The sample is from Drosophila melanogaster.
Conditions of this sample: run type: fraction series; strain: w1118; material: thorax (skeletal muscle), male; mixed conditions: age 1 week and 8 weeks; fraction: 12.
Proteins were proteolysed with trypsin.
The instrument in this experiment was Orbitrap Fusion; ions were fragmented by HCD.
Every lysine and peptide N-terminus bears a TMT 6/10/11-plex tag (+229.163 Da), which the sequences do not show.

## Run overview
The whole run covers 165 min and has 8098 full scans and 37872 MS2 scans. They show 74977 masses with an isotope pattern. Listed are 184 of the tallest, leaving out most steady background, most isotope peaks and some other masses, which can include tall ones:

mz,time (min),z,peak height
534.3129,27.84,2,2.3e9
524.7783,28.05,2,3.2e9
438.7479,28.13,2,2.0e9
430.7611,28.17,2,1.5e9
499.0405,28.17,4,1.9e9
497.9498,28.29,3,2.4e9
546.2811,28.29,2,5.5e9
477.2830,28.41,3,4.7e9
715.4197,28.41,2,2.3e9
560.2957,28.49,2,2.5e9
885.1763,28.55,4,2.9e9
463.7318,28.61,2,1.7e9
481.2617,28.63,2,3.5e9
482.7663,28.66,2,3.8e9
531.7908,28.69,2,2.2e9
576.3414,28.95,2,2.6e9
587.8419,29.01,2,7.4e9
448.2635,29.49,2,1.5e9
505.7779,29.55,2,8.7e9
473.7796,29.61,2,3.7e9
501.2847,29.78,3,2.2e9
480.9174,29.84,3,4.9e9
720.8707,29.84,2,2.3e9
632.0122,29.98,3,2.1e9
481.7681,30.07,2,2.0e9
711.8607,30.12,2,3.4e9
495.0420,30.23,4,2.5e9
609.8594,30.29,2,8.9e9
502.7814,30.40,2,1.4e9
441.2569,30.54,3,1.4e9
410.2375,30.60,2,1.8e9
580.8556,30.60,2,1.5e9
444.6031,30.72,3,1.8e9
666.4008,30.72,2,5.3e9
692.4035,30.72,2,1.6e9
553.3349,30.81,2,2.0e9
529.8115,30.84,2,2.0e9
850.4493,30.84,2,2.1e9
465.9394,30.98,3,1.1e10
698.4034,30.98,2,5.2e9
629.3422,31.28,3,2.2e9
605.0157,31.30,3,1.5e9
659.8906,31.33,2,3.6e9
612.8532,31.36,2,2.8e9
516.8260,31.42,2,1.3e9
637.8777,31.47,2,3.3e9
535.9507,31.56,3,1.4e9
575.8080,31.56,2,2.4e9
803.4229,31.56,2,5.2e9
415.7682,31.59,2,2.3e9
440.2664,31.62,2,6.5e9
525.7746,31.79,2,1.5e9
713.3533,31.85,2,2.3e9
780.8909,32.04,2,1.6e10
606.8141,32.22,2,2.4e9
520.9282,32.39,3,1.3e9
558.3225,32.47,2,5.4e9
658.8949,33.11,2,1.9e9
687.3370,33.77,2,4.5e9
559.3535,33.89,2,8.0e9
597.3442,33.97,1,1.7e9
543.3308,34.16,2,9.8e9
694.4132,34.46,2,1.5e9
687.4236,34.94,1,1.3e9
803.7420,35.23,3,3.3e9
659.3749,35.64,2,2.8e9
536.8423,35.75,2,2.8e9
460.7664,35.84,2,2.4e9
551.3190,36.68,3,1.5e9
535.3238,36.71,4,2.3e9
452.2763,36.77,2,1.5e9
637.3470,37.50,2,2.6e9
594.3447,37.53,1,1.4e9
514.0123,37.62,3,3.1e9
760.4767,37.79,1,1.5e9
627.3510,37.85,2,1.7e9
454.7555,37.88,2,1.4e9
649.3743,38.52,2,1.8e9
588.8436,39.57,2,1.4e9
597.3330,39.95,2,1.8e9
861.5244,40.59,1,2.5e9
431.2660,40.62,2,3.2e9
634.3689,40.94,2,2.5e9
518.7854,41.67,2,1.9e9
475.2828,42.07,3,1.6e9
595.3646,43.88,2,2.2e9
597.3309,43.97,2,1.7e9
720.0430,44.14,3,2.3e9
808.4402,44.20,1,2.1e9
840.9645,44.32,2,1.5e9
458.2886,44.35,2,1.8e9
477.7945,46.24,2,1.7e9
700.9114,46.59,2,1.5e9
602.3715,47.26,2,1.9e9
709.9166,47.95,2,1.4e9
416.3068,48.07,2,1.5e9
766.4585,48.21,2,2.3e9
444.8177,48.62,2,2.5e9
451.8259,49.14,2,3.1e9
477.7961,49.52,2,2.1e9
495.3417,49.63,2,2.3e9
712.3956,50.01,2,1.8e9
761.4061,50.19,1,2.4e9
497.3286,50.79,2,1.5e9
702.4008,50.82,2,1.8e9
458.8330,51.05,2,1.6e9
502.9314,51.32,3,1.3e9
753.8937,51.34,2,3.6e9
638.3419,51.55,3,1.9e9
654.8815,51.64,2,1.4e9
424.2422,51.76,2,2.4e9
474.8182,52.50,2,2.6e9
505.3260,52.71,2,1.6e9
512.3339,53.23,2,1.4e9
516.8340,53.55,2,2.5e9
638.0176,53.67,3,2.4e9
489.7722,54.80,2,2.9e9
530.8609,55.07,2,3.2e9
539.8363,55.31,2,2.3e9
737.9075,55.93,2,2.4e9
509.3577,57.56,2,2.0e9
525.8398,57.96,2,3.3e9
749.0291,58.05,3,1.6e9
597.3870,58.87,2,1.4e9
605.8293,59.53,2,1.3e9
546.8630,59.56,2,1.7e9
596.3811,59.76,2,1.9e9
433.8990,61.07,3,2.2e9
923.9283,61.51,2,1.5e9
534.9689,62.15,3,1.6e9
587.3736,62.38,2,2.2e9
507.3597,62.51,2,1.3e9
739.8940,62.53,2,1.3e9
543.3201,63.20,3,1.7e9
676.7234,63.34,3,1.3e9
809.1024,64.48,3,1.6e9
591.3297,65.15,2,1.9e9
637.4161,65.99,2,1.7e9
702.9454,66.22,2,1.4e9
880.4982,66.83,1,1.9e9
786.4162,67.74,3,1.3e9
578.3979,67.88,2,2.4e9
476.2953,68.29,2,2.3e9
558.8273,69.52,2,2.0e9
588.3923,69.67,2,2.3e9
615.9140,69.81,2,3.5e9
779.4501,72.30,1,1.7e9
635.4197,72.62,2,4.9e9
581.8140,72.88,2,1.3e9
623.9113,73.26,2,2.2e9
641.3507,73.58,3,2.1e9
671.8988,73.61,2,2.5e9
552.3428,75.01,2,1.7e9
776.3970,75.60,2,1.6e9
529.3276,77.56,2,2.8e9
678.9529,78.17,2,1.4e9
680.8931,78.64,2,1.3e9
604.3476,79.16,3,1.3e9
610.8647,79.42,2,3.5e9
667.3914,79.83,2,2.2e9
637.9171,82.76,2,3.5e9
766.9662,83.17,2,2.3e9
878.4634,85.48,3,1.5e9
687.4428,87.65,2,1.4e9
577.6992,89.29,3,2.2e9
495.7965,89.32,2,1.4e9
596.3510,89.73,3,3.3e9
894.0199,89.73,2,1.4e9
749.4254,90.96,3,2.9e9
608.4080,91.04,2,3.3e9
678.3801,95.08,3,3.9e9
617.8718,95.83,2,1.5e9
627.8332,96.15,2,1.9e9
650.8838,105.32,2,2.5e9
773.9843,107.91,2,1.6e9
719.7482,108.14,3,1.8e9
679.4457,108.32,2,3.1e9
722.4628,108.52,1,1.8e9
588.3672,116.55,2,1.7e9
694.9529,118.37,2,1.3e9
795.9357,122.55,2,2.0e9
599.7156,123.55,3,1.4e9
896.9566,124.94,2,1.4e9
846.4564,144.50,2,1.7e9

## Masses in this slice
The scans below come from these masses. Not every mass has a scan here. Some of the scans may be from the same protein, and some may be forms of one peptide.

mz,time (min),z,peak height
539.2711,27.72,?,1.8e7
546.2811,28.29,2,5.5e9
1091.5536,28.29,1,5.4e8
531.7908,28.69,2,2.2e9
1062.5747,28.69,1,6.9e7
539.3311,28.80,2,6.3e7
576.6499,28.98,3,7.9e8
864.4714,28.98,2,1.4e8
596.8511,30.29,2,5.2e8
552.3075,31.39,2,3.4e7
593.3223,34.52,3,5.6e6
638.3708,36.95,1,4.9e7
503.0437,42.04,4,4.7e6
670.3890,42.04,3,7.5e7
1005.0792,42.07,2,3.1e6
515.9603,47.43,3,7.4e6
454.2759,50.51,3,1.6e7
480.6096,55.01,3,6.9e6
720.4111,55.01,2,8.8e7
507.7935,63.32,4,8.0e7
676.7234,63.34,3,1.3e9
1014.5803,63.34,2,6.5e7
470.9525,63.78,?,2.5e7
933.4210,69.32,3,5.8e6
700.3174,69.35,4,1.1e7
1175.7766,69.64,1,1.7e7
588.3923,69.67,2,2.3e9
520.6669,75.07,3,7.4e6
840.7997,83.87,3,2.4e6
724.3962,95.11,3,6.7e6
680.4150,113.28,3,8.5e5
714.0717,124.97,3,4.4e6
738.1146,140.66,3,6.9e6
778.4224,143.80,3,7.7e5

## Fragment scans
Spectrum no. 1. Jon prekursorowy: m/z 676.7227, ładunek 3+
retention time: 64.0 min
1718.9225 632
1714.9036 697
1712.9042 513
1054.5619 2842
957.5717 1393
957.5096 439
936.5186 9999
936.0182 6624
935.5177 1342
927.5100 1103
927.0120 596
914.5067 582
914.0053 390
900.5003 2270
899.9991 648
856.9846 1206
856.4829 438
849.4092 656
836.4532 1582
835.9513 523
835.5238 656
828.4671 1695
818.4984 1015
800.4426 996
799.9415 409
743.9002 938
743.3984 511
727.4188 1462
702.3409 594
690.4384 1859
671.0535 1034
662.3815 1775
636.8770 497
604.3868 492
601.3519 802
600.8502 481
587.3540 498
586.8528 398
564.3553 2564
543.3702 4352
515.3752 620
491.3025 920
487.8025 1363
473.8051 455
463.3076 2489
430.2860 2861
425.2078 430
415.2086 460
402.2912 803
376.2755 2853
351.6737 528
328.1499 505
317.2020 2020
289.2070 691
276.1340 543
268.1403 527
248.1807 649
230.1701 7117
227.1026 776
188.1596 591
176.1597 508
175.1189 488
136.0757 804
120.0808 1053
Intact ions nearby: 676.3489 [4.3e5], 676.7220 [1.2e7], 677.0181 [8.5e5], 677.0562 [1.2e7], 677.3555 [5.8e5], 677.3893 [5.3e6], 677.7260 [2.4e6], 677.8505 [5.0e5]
Peak annotations:
whole tag: 230.1701
b3: 543.3702
b2: 430.2860
y1: 376.2755
y7: 1054.5619
y3: 564.3553
y2: 463.3076
b1: 317.2020
b4: 690.4384
y5: 828.4671
y4: 727.4188
b6-NH3: 957.5717
b6 2+: 487.8025
imm(F): 120.0808
precursor-NH3 3+: 671.0535
b5: 818.4984
imm(Y): 136.0757
a2: 402.2912
PE internal: 227.1026
a1: 289.2070
a3: 515.3752
FQ internal: 276.1340
y10 2+: 743.3984
PET internal: 328.1499
b8 2+: 600.8502
y6: 957.5096
y12 2+: 856.4829
y11 2+: 799.9415
Peptide: SLIFQRPETYTSK (very high, 99%)

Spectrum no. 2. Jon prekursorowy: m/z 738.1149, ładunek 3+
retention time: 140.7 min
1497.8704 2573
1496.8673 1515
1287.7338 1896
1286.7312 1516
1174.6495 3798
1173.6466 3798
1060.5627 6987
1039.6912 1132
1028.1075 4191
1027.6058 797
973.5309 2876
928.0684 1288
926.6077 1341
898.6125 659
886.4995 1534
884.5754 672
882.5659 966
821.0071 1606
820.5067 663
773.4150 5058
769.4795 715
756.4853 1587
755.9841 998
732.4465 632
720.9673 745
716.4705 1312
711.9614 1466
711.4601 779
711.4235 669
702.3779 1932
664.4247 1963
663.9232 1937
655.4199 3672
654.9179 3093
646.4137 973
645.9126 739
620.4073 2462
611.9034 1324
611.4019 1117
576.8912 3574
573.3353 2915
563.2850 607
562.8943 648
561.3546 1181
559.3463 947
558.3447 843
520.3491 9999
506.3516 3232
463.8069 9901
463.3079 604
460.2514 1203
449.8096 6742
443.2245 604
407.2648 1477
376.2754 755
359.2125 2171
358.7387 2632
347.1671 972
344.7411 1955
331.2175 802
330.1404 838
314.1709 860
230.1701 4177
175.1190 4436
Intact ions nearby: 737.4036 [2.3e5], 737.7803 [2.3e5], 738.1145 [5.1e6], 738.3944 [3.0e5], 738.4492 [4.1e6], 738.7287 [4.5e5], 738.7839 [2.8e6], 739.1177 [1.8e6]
Peak annotations:
b5 2+: 520.3491
b4 2+: 463.8069
y10: 1060.5627
y7: 773.4150
y1: 175.1190
whole tag: 230.1701
y11: 1173.6466
y11 isotope: 1174.6495
b8-H2O 2+ isotope: 655.4199
b6 2+: 576.8912
b8-H2O 2+: 654.9179
y5: 573.3353
y9: 973.5309
b2 2+: 358.7387
y14 isotope: 1497.8704
b7 2+: 620.4073
b1: 359.2125
b8 2+ isotope: 664.4247
b8 2+: 663.9232
y6: 702.3779
y12 isotope: 1287.7338
b10 2+ isotope: 756.4853
y8: 886.4995
y12: 1286.7312
y14: 1496.8673
b3 2+: 407.2648
b4: 926.6077
b7-H2O 2+ isotope: 611.9034
b2: 716.4705
y4: 460.2514
b5: 1039.6912
b7-H2O 2+: 611.4019
b10 2+: 755.9841
y3: 347.1671
IAE internal: 314.1709
y3-NH3: 330.1404
a1: 331.2175
b9-H2O 2+: 711.4601
b11 2+: 820.5067
a4: 898.6125
precursor-NH3 3+: 732.4465
y4-NH3: 443.2245
Peptide: EKPIIISSIAELLGDR (very high, 99%)

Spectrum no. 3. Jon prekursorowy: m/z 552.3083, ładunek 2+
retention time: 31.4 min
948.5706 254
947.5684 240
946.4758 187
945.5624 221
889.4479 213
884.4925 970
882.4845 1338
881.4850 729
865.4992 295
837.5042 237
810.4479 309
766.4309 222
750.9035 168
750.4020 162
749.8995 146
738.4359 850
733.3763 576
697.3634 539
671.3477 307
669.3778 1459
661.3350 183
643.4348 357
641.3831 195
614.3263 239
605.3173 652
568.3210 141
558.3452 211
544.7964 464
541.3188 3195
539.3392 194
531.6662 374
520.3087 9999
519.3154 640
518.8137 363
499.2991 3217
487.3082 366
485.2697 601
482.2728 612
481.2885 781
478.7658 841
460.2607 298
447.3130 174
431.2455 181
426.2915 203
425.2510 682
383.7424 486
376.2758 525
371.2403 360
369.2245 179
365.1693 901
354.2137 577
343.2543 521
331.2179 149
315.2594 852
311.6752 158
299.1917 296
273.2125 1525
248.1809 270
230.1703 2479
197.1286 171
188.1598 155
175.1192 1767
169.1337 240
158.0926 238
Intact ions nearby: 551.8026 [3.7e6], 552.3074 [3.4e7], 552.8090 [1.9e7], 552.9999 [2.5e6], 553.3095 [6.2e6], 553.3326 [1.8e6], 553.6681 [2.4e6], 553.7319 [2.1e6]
Peak annotations:
precursor-CH4SO 2+: 520.3087
y4: 499.2991
b3-CH4SO: 541.3188
whole tag: 230.1703
y1: 175.1192
b4-CH4SO: 669.3778
a1: 315.2594
y4-H2O: 481.2885
b3: 605.3173
y4-NH3: 482.2728
y3-NH3: 354.2137
b4: 733.3763
y6-CH4SO: 697.3634
b1: 343.2543
y3: 371.2403
b6-CH4SO: 865.4992
y5: 614.3263
y1-NH3: 158.0926
b5-CH4SO: 766.4309
b2-CH4SO: 426.2915
Peptide: LM(ox)DQPVR (very high, 99%)

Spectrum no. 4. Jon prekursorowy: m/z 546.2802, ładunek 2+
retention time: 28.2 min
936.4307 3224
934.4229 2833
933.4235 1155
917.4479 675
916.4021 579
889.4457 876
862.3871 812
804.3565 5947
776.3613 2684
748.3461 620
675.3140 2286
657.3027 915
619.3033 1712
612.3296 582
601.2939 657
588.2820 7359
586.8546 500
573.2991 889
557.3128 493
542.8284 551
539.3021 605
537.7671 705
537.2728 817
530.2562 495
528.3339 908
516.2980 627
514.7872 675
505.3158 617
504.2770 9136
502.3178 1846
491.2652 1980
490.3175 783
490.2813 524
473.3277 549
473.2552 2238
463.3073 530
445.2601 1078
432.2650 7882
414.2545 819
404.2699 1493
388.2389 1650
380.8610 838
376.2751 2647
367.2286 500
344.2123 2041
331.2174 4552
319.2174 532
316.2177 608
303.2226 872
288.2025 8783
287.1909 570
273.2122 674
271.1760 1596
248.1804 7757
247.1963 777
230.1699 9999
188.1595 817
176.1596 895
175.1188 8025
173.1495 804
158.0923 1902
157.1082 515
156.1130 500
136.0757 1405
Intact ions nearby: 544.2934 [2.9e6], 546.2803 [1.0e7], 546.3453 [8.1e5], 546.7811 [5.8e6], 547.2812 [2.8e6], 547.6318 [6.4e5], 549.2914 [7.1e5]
Peak annotations:
whole tag: 230.1699
y4: 504.2770
y2: 288.2025
y1: 175.1188
b3: 588.2820
b5: 804.3565
a5: 776.3613
b4: 675.3140
b2: 473.2552
b1: 344.2123
y1-NH3: 158.0923
y5: 619.3033
y2-NH3: 271.1760
a2: 445.2601
b4-H2O: 657.3027
a6: 889.4457
precursor-H2O 2+: 537.2728
precursor-NH3 2+: 537.7671
b6: 917.4479
y5-H2O: 601.2939
y6: 748.3461
a1: 316.2177
y1-H2O: 157.1082
Peptide: NEDSELR (very high, 99%)

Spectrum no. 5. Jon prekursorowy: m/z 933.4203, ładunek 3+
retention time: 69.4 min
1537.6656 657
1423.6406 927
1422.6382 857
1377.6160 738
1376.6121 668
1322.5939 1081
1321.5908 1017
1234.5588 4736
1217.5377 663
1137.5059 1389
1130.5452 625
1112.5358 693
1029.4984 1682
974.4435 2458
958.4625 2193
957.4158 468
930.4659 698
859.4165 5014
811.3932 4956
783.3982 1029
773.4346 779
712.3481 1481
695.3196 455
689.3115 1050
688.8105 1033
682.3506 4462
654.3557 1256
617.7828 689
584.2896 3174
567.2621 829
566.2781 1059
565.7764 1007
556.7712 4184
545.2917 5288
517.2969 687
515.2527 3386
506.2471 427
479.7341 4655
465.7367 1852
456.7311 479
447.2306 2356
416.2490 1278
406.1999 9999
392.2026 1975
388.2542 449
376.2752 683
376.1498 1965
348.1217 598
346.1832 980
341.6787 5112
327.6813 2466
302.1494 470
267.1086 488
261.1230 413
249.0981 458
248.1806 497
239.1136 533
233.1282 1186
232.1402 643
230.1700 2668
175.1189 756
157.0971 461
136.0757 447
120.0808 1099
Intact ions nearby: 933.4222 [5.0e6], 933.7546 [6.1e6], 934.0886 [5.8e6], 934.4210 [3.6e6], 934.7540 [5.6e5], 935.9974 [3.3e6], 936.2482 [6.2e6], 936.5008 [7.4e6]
Peak annotations:
b4 2+: 406.1999
b2: 545.2917
b3 2+: 341.6787
y7: 859.4165
b4: 811.3932
y10: 1234.5588
b5 2+: 479.7341
b3: 682.3506
b7-H2O 2+: 556.7712
b6 2+: 515.2527
y5: 584.2896
whole tag: 230.1700
y8: 974.4435
y4: 447.2306
b5: 958.4625
PYD internal: 376.1498
b6: 1029.4984
y6: 712.3481
y9: 1137.5059
b1: 416.2490
a3: 654.3557
PY-CO internal: 233.1282
imm(F): 120.0808
y11 isotope: 1322.5939
y5-H2O: 566.2781
b9 2+ isotope: 689.3115
b9 2+: 688.8105
a4: 783.3982
y11: 1321.5908
b7 2+: 565.7764
y3: 346.1832
y12 isotope: 1423.6406
y12: 1422.6382
y5-NH3: 567.2621
y1: 175.1189
b9 isotope: 1377.6160
a5: 930.4659
b7-H2O: 1112.5358
y10 2+: 617.7828
a2: 517.2969
b9: 1376.6121
y10-NH3: 1217.5377
y13: 1537.6656
y2: 232.1402
b7: 1130.5452
TMD internal: 348.1217
HT internal: 239.1136
EH internal: 267.1086
y8-NH3: 957.4158
EH-H2O internal: 249.0981
y6-NH3: 695.3196
a1: 388.2542
imm(Y): 136.0757
b6-H2O 2+: 506.2471
PY internal: 261.1230
Peptide: WEHEFATMDTSPYDFQHTNGR (very high, 99%)

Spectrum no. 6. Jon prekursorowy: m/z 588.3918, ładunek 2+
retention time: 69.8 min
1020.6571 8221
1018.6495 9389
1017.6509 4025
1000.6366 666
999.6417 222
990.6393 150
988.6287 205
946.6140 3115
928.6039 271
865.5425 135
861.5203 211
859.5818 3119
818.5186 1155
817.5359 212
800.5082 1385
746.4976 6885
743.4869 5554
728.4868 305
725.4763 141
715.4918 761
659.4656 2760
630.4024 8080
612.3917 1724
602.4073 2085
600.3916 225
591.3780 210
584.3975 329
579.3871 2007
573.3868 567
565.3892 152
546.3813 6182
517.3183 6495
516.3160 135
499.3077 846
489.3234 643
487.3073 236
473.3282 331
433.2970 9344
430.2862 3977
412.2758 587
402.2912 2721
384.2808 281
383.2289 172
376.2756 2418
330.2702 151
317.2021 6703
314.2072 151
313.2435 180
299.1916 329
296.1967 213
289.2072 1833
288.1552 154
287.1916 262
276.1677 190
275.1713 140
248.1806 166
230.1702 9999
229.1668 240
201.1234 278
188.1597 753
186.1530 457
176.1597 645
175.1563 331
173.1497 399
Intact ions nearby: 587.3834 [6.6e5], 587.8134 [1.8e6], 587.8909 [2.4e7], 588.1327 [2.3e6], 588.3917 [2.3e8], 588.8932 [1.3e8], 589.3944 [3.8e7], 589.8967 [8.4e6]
Peak annotations:
whole tag: 230.1702
y2: 433.2970
b4: 630.4024
y5: 746.4976
b1: 317.2021
b3: 517.3183
y3: 546.3813
b5: 743.4869
b2: 430.2862
y6: 859.5818
y4: 659.4656
a2: 402.2912
y1: 376.2756
a4: 602.4073
precursor-H2O 2+: 579.3871
a1: 289.2072
b4-H2O: 612.3917
b6: 800.5082
b3-H2O: 499.3077
a5: 715.4918
a3: 489.3234
b2-H2O: 412.2758
y5-H2O: 728.4868
IS internal: 201.1234
ISL-H2O internal: 296.1967
ISL internal: 314.2072
b5-H2O: 725.4763
Peptide: SISLIGK (very high, 99%)

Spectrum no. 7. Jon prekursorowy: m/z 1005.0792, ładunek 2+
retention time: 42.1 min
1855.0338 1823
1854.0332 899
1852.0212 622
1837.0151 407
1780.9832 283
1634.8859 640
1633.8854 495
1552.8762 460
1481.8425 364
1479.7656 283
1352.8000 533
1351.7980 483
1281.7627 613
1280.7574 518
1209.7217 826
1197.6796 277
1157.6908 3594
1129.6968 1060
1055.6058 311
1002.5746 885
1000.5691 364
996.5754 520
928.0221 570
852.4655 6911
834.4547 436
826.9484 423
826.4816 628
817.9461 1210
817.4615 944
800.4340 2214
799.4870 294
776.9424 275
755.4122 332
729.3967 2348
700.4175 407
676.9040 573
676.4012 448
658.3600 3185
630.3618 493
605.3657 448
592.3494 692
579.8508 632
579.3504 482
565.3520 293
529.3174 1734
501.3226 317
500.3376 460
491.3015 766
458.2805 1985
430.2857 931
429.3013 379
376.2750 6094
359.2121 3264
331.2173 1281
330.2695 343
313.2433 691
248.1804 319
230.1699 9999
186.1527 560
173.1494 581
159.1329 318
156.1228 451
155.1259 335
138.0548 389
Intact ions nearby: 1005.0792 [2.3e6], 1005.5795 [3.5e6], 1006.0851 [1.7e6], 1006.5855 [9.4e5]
Peak annotations:
whole tag: 230.1699
y5: 852.4655
y1: 376.2750
b7: 1157.6908
b1: 359.2121
b4: 658.3600
b5: 729.3967
b6: 800.4340
b2: 458.2805
b3: 529.3174
a1: 331.2173
a7: 1129.6968
a2: 430.2857
y6: 1209.7217
y2: 491.3015
y3: 592.3494
b11 isotope: 1634.8859
b7 2+ isotope: 579.8508
y7 isotope: 1281.7627
y8 2+ isotope: 676.9040
y8 isotope: 1352.8000
y7: 1280.7574
b11: 1633.8854
a4: 630.3618
y8: 1351.7980
b7 2+: 579.3504
AAK internal: 500.3376
y8 2+: 676.4012
y6 2+: 605.3657
y5-H2O: 834.4547
AK internal: 429.3013
y4: 755.4122
a3: 501.3226
Peptide: EVAEAAKPYTDK (very high, 99%)

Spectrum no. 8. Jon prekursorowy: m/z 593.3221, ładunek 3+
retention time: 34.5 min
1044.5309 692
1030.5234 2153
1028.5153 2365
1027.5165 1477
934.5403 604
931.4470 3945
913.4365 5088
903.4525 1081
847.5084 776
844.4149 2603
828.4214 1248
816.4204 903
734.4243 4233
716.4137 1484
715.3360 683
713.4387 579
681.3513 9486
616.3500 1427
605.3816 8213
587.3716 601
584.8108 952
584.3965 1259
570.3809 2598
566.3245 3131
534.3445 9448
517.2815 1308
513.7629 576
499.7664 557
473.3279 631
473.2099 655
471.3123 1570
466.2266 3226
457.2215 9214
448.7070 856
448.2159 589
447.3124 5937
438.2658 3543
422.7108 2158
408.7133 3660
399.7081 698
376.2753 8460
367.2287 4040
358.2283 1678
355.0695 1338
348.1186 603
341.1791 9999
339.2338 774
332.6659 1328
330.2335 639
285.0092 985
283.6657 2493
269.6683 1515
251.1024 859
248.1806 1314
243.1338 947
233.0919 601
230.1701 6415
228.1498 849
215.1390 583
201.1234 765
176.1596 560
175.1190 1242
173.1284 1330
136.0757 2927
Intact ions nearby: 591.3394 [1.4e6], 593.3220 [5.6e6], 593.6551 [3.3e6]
Peak annotations:
b4 2+: 341.1791
b4: 681.3513
y3: 534.3445
b6-H2O 2+: 457.2215
y1: 376.2753
y4: 605.3816
whole tag: 230.1701
y2: 447.3124
b6-H2O: 913.4365
y5: 734.4243
b1: 367.2287
b6: 931.4470
b2: 438.2658
b6 2+: 466.2266
b3: 566.3245
imm(Y): 136.0757
b5: 844.4149
b3 2+: 283.6657
b5 2+: 422.7108
y5-H2O: 716.4137
SL-CO internal: 173.1284
b4-NH3 2+: 332.6659
a6: 903.4525
LE internal: 243.1338
a5: 816.4204
YS internal: 251.1024
y6: 847.5084
a1: 339.2338
SL internal: 201.1234
b7: 1044.5309
y7: 934.5403
YS-H2O internal: 233.0919
y4-H2O: 587.3716
LE-CO internal: 215.1390
b7-H2O 2+: 513.7629
Peptide: HAQDYSLEASAK (very high, 99%)

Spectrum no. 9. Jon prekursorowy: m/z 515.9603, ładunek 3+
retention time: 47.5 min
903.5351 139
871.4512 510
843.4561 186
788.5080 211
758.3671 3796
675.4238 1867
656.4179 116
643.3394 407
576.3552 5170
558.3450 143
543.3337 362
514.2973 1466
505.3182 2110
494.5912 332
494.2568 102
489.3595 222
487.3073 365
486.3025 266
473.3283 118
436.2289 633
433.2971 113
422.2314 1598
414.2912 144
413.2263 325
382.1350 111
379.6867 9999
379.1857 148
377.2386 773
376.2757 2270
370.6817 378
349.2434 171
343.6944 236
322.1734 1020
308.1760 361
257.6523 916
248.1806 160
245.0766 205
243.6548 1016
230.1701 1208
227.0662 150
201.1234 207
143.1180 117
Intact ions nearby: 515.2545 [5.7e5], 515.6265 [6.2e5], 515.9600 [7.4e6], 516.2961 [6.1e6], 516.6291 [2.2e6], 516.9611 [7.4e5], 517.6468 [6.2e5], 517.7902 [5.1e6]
Peak annotations:
b4 2+: 379.6867
y3: 576.3552
b4: 758.3671
y1: 376.2757
y2: 505.3182
y4: 675.4238
b2: 514.2973
whole tag: 230.1701
b3 2+: 322.1734
b2 2+: 257.6523
b1: 377.2386
b5 2+: 436.2289
b5: 871.4512
b3: 643.3394
b4-H2O 2+: 370.6817
y2-H2O: 487.3073
a2: 486.3025
y5: 788.5080
ED internal: 245.0766
a5: 843.4561
a1: 349.2434
ED-H2O internal: 227.0662
y3-H2O: 558.3450
y6: 903.5351
HED internal: 382.1350
Peptide: FHEDIVAEK (very high, 99%)

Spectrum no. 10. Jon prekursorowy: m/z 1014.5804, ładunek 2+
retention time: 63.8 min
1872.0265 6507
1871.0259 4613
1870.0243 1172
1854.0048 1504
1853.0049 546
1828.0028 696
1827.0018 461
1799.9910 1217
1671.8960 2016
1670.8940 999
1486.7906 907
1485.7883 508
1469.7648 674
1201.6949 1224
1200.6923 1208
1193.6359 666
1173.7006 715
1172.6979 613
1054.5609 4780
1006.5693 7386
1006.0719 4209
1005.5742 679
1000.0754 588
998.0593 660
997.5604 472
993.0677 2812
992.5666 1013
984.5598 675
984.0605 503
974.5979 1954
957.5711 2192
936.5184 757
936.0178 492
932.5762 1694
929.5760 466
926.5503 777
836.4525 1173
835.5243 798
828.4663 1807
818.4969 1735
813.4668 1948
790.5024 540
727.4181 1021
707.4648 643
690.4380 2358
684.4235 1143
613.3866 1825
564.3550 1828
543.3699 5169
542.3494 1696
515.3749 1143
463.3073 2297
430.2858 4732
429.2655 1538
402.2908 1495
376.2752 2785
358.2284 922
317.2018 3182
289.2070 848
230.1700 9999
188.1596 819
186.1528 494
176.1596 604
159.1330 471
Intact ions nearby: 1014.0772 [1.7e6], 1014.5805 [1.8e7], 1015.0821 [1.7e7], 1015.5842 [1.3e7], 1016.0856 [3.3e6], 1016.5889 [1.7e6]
Same neutral mass as scan 1, in a different charge state and at about the same time. Shared peaks include scan 1's b4, b5, y1, y2, y3, y4, y5 and y7.
Peak annotations:
whole tag: 230.1700
precursor-NH3 2+ isotope: 1006.5693
b3: 543.3699
y7: 1054.5609
b2: 430.2858
precursor-NH3 2+: 1006.0719
b1: 317.2018
y1: 376.2752
b4: 690.4380
y2: 463.3073
b6-NH3: 957.5711
b6: 974.5979
y3: 564.3550
y5: 828.4663
b5: 818.4969
a2: 402.2908
b8 isotope: 1201.6949
b8: 1200.6923
a3: 515.3749
y4: 727.4181
y10 isotope: 1486.7906
a1: 289.2070
a8 isotope: 1173.7006
precursor-H2O 2+: 1005.5742
y8-NH3: 1193.6359
a8: 1172.6979
a5: 790.5024
y10: 1485.7883
Peptide: SLIFQRPETYTSK (very high, 99%)

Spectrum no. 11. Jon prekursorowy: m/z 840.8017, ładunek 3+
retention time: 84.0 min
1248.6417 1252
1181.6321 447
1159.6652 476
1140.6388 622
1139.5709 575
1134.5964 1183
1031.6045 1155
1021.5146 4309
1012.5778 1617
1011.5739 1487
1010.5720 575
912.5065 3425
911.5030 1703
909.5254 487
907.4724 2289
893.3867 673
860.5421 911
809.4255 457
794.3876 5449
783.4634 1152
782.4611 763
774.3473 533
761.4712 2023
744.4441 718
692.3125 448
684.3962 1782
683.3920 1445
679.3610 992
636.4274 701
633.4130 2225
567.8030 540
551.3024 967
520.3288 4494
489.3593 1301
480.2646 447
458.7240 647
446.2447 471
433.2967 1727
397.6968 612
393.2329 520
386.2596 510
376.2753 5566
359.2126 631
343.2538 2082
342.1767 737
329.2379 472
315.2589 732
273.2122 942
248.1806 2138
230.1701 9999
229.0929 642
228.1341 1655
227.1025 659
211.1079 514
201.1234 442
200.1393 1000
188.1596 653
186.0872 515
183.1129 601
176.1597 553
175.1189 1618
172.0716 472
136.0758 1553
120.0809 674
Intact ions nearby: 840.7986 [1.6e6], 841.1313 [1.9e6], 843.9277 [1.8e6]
Peak annotations:
whole tag: 230.1701
y1: 376.2753
b5: 794.3876
y3: 520.3288
b7: 1021.5146
y15-H2O 2+: 912.5065
b6: 907.4724
y4: 633.4130
y5: 761.4712
y2: 433.2967
IN internal: 228.1341
imm(Y): 136.0758
b9: 1248.6417
b8: 1134.5964
y8: 1031.6045
IN-CO internal: 200.1393
b4: 679.3610
b3: 551.3024
y6: 860.5421
NIN internal: 342.1767
y5-NH3: 744.4441
IS-H2O internal: 183.1129
b1: 393.2329
QG internal: 186.0872
y9: 1159.6652
GN internal: 172.0716
b2: 480.2646
IS internal: 201.1234
Peptide: YSAQDININIQGNVQISGK (very high, 99%)

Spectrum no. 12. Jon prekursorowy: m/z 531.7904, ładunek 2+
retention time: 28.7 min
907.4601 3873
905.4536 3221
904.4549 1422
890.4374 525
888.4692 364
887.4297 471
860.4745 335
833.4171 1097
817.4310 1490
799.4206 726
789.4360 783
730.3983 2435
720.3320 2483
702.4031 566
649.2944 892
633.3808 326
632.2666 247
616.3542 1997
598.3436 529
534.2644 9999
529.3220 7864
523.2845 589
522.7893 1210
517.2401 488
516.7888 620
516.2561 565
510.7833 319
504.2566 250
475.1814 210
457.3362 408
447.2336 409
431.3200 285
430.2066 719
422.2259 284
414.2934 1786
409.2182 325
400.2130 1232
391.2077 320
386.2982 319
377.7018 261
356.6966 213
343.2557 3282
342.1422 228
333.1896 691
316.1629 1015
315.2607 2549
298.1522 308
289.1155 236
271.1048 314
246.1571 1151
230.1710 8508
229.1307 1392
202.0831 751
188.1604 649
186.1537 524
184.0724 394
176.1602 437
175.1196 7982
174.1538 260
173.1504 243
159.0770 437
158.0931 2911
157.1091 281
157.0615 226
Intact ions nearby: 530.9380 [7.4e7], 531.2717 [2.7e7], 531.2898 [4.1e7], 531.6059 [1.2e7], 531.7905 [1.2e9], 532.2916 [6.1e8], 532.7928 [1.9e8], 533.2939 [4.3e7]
Peak annotations:
y5: 534.2644
whole tag: 230.1710
y1: 175.1196
b3: 529.3220
b1: 343.2557
y1-NH3: 158.0931
a1: 315.2607
y7: 720.3320
b5: 730.3983
b4: 616.3542
b2: 414.2934
b6: 817.4310
y2-NH3: 229.1307
precursor-H2O 2+: 522.7893
y2: 246.1571
y3-NH3: 316.1629
y6: 649.2944
a6: 789.4360
SN internal: 202.0831
b6-H2O: 799.4206
y4-NH3: 430.2066
y3: 333.1896
precursor-NH3 2+: 523.2845
a5: 702.4031
y5-H2O: 516.2561
b4-H2O: 598.3436
y5-NH3: 517.2401
SA internal: 159.0770
y4: 447.2336
SN-H2O internal: 184.0724
b7: 888.4692
a7: 860.4745
a2: 386.2982
SNS-H2O internal: 271.1048
y1-H2O: 157.1091
y6-NH3: 632.2666
SNS internal: 289.1155
Peptide: LADSNSAR (very high, 99%)

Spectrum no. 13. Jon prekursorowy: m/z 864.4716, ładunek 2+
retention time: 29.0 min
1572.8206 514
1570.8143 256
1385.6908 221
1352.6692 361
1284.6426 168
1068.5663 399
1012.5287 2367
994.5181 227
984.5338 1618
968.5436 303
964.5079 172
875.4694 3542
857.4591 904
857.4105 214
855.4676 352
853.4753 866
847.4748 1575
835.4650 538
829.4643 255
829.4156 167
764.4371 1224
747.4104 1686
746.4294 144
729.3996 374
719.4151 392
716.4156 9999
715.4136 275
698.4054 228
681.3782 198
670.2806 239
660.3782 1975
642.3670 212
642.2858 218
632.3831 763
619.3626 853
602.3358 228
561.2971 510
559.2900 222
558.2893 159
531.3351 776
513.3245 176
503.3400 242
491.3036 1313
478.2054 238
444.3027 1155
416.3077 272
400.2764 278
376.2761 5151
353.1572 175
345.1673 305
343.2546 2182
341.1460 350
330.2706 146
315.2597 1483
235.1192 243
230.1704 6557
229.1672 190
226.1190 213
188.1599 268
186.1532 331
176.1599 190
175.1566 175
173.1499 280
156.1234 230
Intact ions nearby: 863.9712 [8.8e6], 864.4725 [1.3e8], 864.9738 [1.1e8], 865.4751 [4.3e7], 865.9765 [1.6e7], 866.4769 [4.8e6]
Peak annotations:
y4: 716.4156
whole tag: 230.1704
y1: 376.2761
b6: 875.4694
b7: 1012.5287
b1: 343.2546
b4: 660.3782
b5: 747.4104
a7: 984.5338
a6: 847.4748
a1: 315.2597
y2: 491.3036
b2: 444.3027
b6-H2O: 857.4591
y5: 853.4753
y3: 619.3626
b3: 531.3351
a4: 632.3831
y5-H2O: 835.4650
y7: 1068.5663
a5: 719.4151
b5-H2O: 729.3996
b10: 1352.6692
precursor-H2O 2+: 855.4676
PQD internal: 341.1460
a2: 416.3077
HP internal: 235.1192
a3: 503.3400
HPQD internal: 478.2054
y3-NH3: 602.3358
y4-H2O: 698.4054
b7-H2O: 994.5181
y10: 1385.6908
PQ internal: 226.1190
b4-H2O: 642.3670
b3-H2O: 513.3245
SQH internal: 353.1572
y6-NH3: 964.5079
y9: 1284.6426
Peptide: LTSESQHPQDK (very high, 99%)

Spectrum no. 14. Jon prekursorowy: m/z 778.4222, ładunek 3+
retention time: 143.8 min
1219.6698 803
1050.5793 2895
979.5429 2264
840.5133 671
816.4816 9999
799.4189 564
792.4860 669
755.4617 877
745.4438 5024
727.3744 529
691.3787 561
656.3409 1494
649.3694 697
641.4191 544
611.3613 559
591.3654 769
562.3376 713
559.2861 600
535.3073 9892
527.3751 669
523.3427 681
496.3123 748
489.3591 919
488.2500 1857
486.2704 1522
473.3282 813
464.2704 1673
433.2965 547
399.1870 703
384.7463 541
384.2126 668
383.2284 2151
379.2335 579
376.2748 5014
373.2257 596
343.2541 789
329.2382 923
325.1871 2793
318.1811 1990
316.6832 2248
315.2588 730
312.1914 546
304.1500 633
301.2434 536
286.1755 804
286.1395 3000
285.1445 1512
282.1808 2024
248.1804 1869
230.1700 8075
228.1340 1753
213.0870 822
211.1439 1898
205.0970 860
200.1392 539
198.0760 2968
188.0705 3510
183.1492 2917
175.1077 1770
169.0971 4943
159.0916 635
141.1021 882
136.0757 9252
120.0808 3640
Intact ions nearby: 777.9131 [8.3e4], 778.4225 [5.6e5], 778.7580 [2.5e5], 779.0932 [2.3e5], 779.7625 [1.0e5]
Peak annotations:
b6: 816.4816
b3: 535.3073
imm(Y): 136.0757
whole tag: 230.1700
b5: 745.4438
b8: 1050.5793
PLN internal: 325.1871
b7: 979.5429
APL internal: 282.1808
y2: 318.1811
PLNY internal: 488.2500
b2: 464.2704
y4: 486.2704
PAPLNY internal: 656.3409
y1: 205.0970
imm(W): 159.0916
PLNYA internal: 559.2861
PAPL internal: 379.2335
Peptide: YAAPLAYAPAPLNYAAPALW (high, 90%)

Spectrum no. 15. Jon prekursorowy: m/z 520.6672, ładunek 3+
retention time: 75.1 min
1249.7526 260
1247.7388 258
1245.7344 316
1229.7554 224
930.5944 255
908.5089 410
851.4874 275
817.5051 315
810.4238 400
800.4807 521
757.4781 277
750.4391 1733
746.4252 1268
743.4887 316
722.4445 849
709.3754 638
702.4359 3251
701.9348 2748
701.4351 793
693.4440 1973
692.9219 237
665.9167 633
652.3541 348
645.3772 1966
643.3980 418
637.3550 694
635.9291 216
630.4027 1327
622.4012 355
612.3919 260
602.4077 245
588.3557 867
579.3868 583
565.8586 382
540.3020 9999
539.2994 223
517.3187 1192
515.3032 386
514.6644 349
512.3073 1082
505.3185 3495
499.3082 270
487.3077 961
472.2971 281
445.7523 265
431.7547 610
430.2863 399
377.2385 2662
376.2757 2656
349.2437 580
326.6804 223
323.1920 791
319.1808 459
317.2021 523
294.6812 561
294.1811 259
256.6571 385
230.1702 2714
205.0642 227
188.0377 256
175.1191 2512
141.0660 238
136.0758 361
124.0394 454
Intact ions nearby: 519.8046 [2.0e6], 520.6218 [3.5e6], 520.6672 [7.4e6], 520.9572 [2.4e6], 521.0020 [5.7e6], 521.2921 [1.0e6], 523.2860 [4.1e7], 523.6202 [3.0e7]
Relative to scan 6, this peptide measures about 384.21 Da heavier. Shared peaks include that scan's b1, b2, b3, b4 and b5. Shifted by that mass: scan 6's y2 to 817.5051 (y5 here), y3 to 930.5944 (y6 here).
Peak annotations:
whole tag: 230.1702
y1: 175.1191
b9 2+: 693.4440
b4: 630.4027
b3: 517.3187
b7 2+: 579.3868
b1: 317.2021
y5-NH3: 800.4807
b2: 430.2863
y8 2+: 565.8586
y9 2+: 622.4012
precursor-H2O 3+: 514.6644
b5: 743.4887
y5: 817.5051
b3-H2O: 499.3082
b4-H2O: 612.3919
y6: 930.5944
a4: 602.4077
b8 2+: 635.9291
Peptide: SISLIGKLDR (very high, 99%)
Probable co-eluting peptide: FYPLTGM(ox)EK/3 at m/z 520.62, with y1 376.2757, y2 505.3185, b2 540.3020, b3 637.3550, y3 652.3541, y4 709.3754, b4 750.4391, y5 810.4238, b5 851.4874, b6 908.5089

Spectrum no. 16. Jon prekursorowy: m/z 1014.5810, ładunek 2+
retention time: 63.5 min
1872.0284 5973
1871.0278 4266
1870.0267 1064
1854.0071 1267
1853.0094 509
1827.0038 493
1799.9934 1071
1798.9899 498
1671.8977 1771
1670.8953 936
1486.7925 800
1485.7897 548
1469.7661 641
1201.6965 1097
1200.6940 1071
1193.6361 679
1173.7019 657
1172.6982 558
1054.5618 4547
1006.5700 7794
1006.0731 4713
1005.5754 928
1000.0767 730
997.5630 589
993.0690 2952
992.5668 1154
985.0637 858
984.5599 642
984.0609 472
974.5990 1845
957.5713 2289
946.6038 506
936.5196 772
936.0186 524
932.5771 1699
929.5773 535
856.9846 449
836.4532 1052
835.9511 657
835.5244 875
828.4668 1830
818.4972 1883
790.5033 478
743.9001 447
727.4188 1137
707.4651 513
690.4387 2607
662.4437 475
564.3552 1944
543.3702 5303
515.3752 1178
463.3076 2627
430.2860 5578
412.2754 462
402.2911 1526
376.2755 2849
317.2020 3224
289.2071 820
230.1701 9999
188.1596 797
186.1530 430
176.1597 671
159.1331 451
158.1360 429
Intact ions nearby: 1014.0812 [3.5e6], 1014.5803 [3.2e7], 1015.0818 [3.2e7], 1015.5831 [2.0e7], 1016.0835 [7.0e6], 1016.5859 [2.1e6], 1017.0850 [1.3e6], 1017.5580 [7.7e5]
The same neutral mass as scan 1, in a different charge state. Shared peaks include scan 1's b4, b5, y1, y2, y3, y4, y5 and y7.
Peak annotations:
whole tag: 230.1701
precursor-NH3 2+ isotope: 1006.5700
b2: 430.2860
b3: 543.3702
precursor-NH3 2+: 1006.0731
y7: 1054.5618
b1: 317.2020
y1: 376.2755
y2: 463.3076
b4: 690.4387
b6-NH3: 957.5713
y3: 564.3552
b5: 818.4972
b6: 974.5990
y5: 828.4668
a2: 402.2911
a3: 515.3752
y4: 727.4188
b8 isotope: 1201.6965
b8: 1200.6940
precursor-H2O 2+: 1005.5754
a1: 289.2071
y10 isotope: 1486.7925
y8-NH3: 1193.6361
a8 isotope: 1173.7019
a8: 1172.6982
y10: 1485.7897
a6: 946.6038
a5: 790.5033
a4: 662.4437
b2-H2O: 412.2754
Peptide: SLIFQRPETYTSK (very high, 99%)

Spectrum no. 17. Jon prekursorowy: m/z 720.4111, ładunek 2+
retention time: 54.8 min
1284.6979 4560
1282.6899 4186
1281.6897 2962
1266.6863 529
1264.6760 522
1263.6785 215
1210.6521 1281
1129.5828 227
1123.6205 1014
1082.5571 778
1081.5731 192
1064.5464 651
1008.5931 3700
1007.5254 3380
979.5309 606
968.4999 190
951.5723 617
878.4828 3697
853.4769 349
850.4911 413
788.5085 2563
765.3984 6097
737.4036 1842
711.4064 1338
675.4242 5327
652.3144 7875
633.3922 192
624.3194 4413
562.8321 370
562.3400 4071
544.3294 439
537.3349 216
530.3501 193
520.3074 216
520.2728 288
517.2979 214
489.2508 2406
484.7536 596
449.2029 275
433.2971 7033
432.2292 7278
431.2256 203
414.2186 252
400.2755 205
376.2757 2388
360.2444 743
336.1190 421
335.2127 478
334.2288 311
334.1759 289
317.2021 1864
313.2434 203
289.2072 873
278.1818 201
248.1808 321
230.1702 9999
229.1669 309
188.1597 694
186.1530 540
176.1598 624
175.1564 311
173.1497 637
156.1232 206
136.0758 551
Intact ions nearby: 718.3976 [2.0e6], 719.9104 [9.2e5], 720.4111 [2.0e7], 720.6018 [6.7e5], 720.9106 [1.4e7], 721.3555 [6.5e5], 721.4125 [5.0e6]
Peak annotations:
whole tag: 230.1702
b4: 652.3144
b2: 432.2292
y2: 433.2971
b5: 765.3984
y4: 675.4242
a4: 624.3194
y3: 562.3400
y7: 1008.5931
b6: 878.4828
b7: 1007.5254
y5: 788.5085
b3: 489.2508
y1: 376.2757
b1: 317.2021
a5: 737.4036
precursor-H2O 2+: 711.4064
y8: 1123.6205
a1: 289.2072
b8: 1064.5464
y6: 951.5723
a7: 979.5309
imm(Y): 136.0758
y3-H2O: 544.3294
DGY internal: 336.1190
a6: 850.4911
GYI internal: 334.1759
DGYI internal: 449.2029
b2-H2O: 414.2186
Peptide: SDGYILEGK (very high, 99%)

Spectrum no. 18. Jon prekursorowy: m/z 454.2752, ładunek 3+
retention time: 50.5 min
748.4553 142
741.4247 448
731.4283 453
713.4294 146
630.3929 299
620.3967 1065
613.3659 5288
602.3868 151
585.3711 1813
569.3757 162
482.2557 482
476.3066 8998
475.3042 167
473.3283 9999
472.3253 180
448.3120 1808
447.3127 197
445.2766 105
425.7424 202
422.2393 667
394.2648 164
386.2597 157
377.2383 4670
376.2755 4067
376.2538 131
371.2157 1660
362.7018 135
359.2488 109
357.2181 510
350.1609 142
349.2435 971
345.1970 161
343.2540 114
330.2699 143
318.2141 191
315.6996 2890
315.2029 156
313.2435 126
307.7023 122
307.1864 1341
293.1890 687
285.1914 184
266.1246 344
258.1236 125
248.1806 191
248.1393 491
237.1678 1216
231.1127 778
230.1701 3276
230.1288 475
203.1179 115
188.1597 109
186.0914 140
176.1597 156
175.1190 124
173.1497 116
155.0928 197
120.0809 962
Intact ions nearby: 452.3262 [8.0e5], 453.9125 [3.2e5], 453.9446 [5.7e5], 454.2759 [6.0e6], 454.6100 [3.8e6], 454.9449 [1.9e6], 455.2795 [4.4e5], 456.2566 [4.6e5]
Peak annotations:
y2: 473.3283
b2: 476.3066
b3: 613.3659
b1: 377.2383
y1: 376.2755
whole tag: 230.1701
a3: 585.3711
a2: 448.3120
b4 2+: 371.2157
b3 2+: 307.1864
y2 2+: 237.1678
y3: 620.3967
a1: 349.2435
imm(F): 120.0809
y4-NH3: 731.4283
b4: 741.4247
HQ internal: 266.1246
y3-H2O: 602.3868
a4: 713.4294
y4: 748.4553
b4-NH3 2+: 362.7018
y1-NH3: 359.2488
Peptide: FVHQFPK (very high, 99%)

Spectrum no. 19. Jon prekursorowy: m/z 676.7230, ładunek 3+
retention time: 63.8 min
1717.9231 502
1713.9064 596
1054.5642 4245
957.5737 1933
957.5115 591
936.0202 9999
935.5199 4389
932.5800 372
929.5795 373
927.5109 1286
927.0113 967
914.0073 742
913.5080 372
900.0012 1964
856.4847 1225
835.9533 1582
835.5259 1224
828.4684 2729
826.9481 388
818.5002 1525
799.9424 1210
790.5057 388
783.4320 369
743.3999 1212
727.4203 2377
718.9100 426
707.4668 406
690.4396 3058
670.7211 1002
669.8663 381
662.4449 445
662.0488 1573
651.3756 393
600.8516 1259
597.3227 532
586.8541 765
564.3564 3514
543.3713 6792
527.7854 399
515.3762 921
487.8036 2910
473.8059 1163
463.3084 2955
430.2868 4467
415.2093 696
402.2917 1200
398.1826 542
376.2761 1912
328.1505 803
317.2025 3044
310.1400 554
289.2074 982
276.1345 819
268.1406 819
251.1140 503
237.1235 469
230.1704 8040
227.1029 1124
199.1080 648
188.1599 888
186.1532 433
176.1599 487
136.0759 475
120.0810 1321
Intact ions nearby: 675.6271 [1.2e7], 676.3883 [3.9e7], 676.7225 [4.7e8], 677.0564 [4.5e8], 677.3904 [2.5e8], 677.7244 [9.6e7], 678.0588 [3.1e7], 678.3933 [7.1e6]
Same neutral mass as scan 16, in a different charge state and at about the same time. Shared peaks include that scan's b4, b5, y1, y2, y3, y4, y5 and y7.
Peak annotations:
whole tag: 230.1704
b3: 543.3713
b2: 430.2868
y7: 1054.5642
y3: 564.3564
b4: 690.4396
b1: 317.2025
y2: 463.3084
b6 2+: 487.8036
y5: 828.4684
y4: 727.4203
b6-NH3: 957.5737
y1: 376.2761
b5: 818.5002
imm(F): 120.0810
b8 2+: 600.8516
y12 2+: 856.4847
y10 2+: 743.3999
y11 2+: 799.9424
a2: 402.2917
PE internal: 227.1029
precursor-H2O 3+: 670.7211
a1: 289.2074
a3: 515.3762
FQ internal: 276.1345
PET internal: 328.1505
PE-CO internal: 199.1080
y6: 957.5115
PET-H2O internal: 310.1400
y8-NH3 2+: 597.3227
imm(Y): 136.0759
a4: 662.4449
y7 2+: 527.7854
b9 2+: 651.3756
a5: 790.5057
b12 2+: 826.9481
y9 2+: 669.8663
b11 2+: 783.4320
Peptide: SLIFQRPETYTSK (very high, 99%)

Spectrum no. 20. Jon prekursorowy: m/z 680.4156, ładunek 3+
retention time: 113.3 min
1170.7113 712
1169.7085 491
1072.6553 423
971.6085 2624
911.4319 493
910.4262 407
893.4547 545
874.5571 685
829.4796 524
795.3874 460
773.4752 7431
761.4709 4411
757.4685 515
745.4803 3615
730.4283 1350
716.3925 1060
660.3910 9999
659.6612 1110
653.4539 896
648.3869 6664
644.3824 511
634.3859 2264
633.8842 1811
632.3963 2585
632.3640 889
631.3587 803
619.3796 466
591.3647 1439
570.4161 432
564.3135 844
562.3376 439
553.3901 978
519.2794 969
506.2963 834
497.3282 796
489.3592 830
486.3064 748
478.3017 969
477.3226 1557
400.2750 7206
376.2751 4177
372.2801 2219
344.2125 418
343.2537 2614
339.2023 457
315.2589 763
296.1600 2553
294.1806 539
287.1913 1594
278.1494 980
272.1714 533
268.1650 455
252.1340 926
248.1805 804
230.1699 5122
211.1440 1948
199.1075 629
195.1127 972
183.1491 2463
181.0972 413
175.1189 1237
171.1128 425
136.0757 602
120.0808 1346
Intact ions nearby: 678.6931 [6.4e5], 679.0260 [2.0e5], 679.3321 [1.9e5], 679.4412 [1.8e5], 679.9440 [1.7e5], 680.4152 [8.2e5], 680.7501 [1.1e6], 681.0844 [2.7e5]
Peak annotations:
b4: 660.3910
b5: 773.4752
b2: 400.2750
y4: 648.3869
whole tag: 230.1699
y5: 761.4709
y1: 376.2751
a5: 745.4803
y7: 971.6085
a4: 632.3963
PPT internal: 296.1600
IP-CO internal: 183.1491
y10 2+ isotope: 634.3859
a2: 372.2801
IP internal: 211.1440
y10 2+: 633.8842
b1: 287.1913
y2: 477.3226
y3: 591.3647
PPT-H2O internal: 278.1494
PP internal: 195.1127
PPTPI internal: 506.2963
y4-NH3: 631.3587
b3: 497.3282
y7 2+: 486.3064
y9 isotope: 1170.7113
y6: 874.5571
PT internal: 199.1075
imm(Y): 136.0757
y9: 1169.7085
PPTPII internal: 619.3796
IG internal: 171.1128
y8: 1072.6553
PT-H2O internal: 181.0972
Peptide: GIPYIPPTPIIGNTK (very high, 99%)

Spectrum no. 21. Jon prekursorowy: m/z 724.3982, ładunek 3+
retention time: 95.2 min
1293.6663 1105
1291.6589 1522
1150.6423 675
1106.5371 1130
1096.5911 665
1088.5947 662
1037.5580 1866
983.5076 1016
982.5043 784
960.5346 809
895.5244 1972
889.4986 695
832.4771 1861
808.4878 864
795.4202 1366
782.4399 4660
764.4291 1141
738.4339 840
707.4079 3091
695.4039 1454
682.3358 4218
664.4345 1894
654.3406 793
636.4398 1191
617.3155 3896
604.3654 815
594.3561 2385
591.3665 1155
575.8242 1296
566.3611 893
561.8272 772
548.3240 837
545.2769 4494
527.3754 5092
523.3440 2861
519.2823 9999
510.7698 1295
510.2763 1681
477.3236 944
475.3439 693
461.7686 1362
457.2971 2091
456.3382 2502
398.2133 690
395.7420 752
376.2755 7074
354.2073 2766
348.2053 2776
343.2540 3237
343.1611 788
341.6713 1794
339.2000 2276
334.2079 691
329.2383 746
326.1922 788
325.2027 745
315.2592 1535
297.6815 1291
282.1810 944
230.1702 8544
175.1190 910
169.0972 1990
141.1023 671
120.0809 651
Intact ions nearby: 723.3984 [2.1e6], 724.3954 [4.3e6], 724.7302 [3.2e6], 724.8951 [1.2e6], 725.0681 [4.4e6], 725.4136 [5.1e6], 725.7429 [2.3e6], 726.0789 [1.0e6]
Peak annotations:
whole tag: 230.1702
y1: 376.2755
b3: 545.2769
b4: 682.3358
b4 2+: 341.6713
b5: 795.4202
y3: 591.3665
y2: 477.3236
y4: 738.4339
a4: 654.3406
y6: 982.5043
b5 2+: 398.2133
imm(F): 120.0809
Peptide: EADHIPAILDEFNTK (very high, 99%)

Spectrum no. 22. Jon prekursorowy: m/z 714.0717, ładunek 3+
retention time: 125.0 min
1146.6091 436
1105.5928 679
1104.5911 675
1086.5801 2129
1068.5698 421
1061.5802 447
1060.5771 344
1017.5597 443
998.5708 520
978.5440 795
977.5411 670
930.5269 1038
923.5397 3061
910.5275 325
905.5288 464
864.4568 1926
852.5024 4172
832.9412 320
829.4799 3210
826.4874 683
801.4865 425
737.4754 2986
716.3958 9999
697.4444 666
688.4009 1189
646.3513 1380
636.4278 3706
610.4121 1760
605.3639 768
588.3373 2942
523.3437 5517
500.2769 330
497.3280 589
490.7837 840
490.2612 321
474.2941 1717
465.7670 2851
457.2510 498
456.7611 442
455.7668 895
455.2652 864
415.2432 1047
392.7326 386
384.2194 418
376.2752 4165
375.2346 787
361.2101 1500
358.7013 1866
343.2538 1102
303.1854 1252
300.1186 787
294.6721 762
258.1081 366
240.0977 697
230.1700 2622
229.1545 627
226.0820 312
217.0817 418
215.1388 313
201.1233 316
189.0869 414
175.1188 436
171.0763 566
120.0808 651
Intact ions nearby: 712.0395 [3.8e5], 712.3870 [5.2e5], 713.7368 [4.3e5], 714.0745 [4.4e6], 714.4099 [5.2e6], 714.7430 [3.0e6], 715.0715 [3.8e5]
Peak annotations:
b4: 716.3958
y2: 523.3437
y5: 852.5024
y1: 376.2752
y3: 636.4278
b5: 829.4799
y6: 923.5397
y4: 737.4754
b3: 588.3373
whole tag: 230.1700
b8-H2O: 1086.5801
b2: 474.2941
b1: 361.2101
a4: 688.4009
b6: 930.5269
b8 isotope: 1105.5928
b8: 1104.5911
imm(F): 120.0808
TS-H2O internal: 171.0763
y6-H2O: 905.5288
b7: 1017.5597
a5: 801.4865
DT internal: 217.0817
TS internal: 189.0869
SL internal: 201.1233
IT internal: 215.1388
Peptide: MLNQITSSLADTLFK (very high, 99%)

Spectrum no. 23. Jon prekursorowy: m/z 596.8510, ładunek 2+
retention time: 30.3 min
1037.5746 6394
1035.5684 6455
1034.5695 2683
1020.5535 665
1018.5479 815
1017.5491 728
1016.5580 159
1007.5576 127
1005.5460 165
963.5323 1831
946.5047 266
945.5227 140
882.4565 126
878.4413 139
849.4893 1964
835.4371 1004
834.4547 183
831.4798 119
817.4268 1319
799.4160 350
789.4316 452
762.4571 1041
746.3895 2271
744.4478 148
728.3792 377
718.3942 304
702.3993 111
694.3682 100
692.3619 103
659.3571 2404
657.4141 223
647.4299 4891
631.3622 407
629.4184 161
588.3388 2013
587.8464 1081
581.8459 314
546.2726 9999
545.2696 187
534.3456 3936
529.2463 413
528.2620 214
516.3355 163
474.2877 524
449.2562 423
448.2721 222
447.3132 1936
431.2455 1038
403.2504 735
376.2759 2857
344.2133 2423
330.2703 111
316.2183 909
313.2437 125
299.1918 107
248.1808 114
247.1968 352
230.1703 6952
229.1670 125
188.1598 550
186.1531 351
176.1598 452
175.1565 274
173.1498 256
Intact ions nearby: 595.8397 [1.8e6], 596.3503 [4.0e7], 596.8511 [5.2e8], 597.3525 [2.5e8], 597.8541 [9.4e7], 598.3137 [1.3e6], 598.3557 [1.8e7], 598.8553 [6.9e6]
Peak annotations:
b3: 546.2726
whole tag: 230.1703
y4: 647.4299
y3: 534.3456
y1: 376.2759
b1: 344.2133
b4: 659.3571
b5: 746.3895
precursor-NH3 2+: 588.3388
y6: 849.4893
y2: 447.3132
b6: 817.4268
precursor-H2O 2+: 587.8464
y5: 762.4571
b2: 431.2455
a1: 316.2183
a2: 403.2504
a6: 789.4316
b3-NH3: 529.2463
a4: 631.3622
b5-H2O: 728.3792
b6-H2O: 799.4160
a5: 718.3942
b3-H2O: 528.2620
y3-H2O: 516.3355
y4-H2O: 629.4184
y5-H2O: 744.4478
y6-H2O: 831.4798
Peptide: NSDISAK (very high, 99%)

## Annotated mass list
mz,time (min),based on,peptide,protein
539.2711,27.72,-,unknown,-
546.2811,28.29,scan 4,NEDSELR,apolpp
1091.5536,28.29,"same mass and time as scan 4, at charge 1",NEDSELR,apolpp
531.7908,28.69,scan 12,LADSNSAR,apolpp
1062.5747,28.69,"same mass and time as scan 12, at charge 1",LADSNSAR,apolpp
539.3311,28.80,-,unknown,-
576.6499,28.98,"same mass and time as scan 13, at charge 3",LTSESQHPQDK,apolpp
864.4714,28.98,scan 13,LTSESQHPQDK,apolpp
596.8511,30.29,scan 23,NSDISAK,apolpp
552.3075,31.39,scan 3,LM(ox)DQPVR,nec
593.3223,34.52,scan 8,HAQDYSLEASAK,apolpp
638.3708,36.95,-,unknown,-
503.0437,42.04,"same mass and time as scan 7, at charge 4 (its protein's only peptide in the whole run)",EVAEAAKPYTDK,GEO08256p1 (Q9W306) (rests on one peptide)
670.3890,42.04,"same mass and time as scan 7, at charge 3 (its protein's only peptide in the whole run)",EVAEAAKPYTDK,GEO08256p1 (Q9W306) (rests on one peptide)
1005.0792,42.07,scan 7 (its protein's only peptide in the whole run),EVAEAAKPYTDK,GEO08256p1 (Q9W306) (rests on one peptide)
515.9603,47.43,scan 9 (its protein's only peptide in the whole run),FHEDIVAEK,enok (rests on one peptide)
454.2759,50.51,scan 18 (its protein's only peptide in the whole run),FVHQFPK,Brr2 (rests on one peptide)
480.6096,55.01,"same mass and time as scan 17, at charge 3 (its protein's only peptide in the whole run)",SDGYILEGK,RpS8 (rests on one peptide)
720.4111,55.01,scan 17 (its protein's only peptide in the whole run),SDGYILEGK,RpS8 (rests on one peptide)
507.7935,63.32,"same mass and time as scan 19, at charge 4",SLIFQRPETYTSK,apolpp
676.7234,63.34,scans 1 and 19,SLIFQRPETYTSK,apolpp
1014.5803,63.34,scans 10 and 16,SLIFQRPETYTSK,apolpp
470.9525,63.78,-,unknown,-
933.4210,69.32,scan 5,WEHEFATMDTSPYDFQHTNGR,nec
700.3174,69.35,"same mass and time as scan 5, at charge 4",WEHEFATMDTSPYDFQHTNGR,nec
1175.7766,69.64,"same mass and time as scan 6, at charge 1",SISLIGK,apolpp
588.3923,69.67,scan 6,SISLIGK,apolpp
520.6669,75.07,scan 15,SISLIGKLDR,apolpp
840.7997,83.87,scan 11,YSAQDININIQGNVQISGK,apolpp
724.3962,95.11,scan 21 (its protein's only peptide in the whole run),EADHIPAILDEFNTK,ric8a (rests on one peptide)
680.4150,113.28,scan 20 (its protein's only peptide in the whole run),GIPYIPPTPIIGNTK,Cyp6g1 (rests on one peptide)
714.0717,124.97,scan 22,MLNQITSSLADTLFK,apolpp
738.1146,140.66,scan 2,EKPIIISSIAELLGDR,apolpp
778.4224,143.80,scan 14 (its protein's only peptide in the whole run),YAAPLAYAPAPLNYAAPALW,Uncharacterized protein (Q9VVZ4) (rests on one peptide)

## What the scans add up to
- Scans 1, 2, 4, 6, 8, 10, 11, 12, 13, 15, 16, 19, 22 and 23: 11 peptides of Apolipophorins (apolpp, Q9V496). These scans cover residues 252-258, 284-296, 527-533, 1233-1240, 1296-1307, 1350-1368, 1401-1411, 1578-1587, 1882-1897 and 3300-3314 of its 3351 residues.
- Scans 3 and 5: 2 peptides of Serpin, putative (nec, Q9U5W7). These scans cover residues 270-290 and 401-407 of its 476 residues.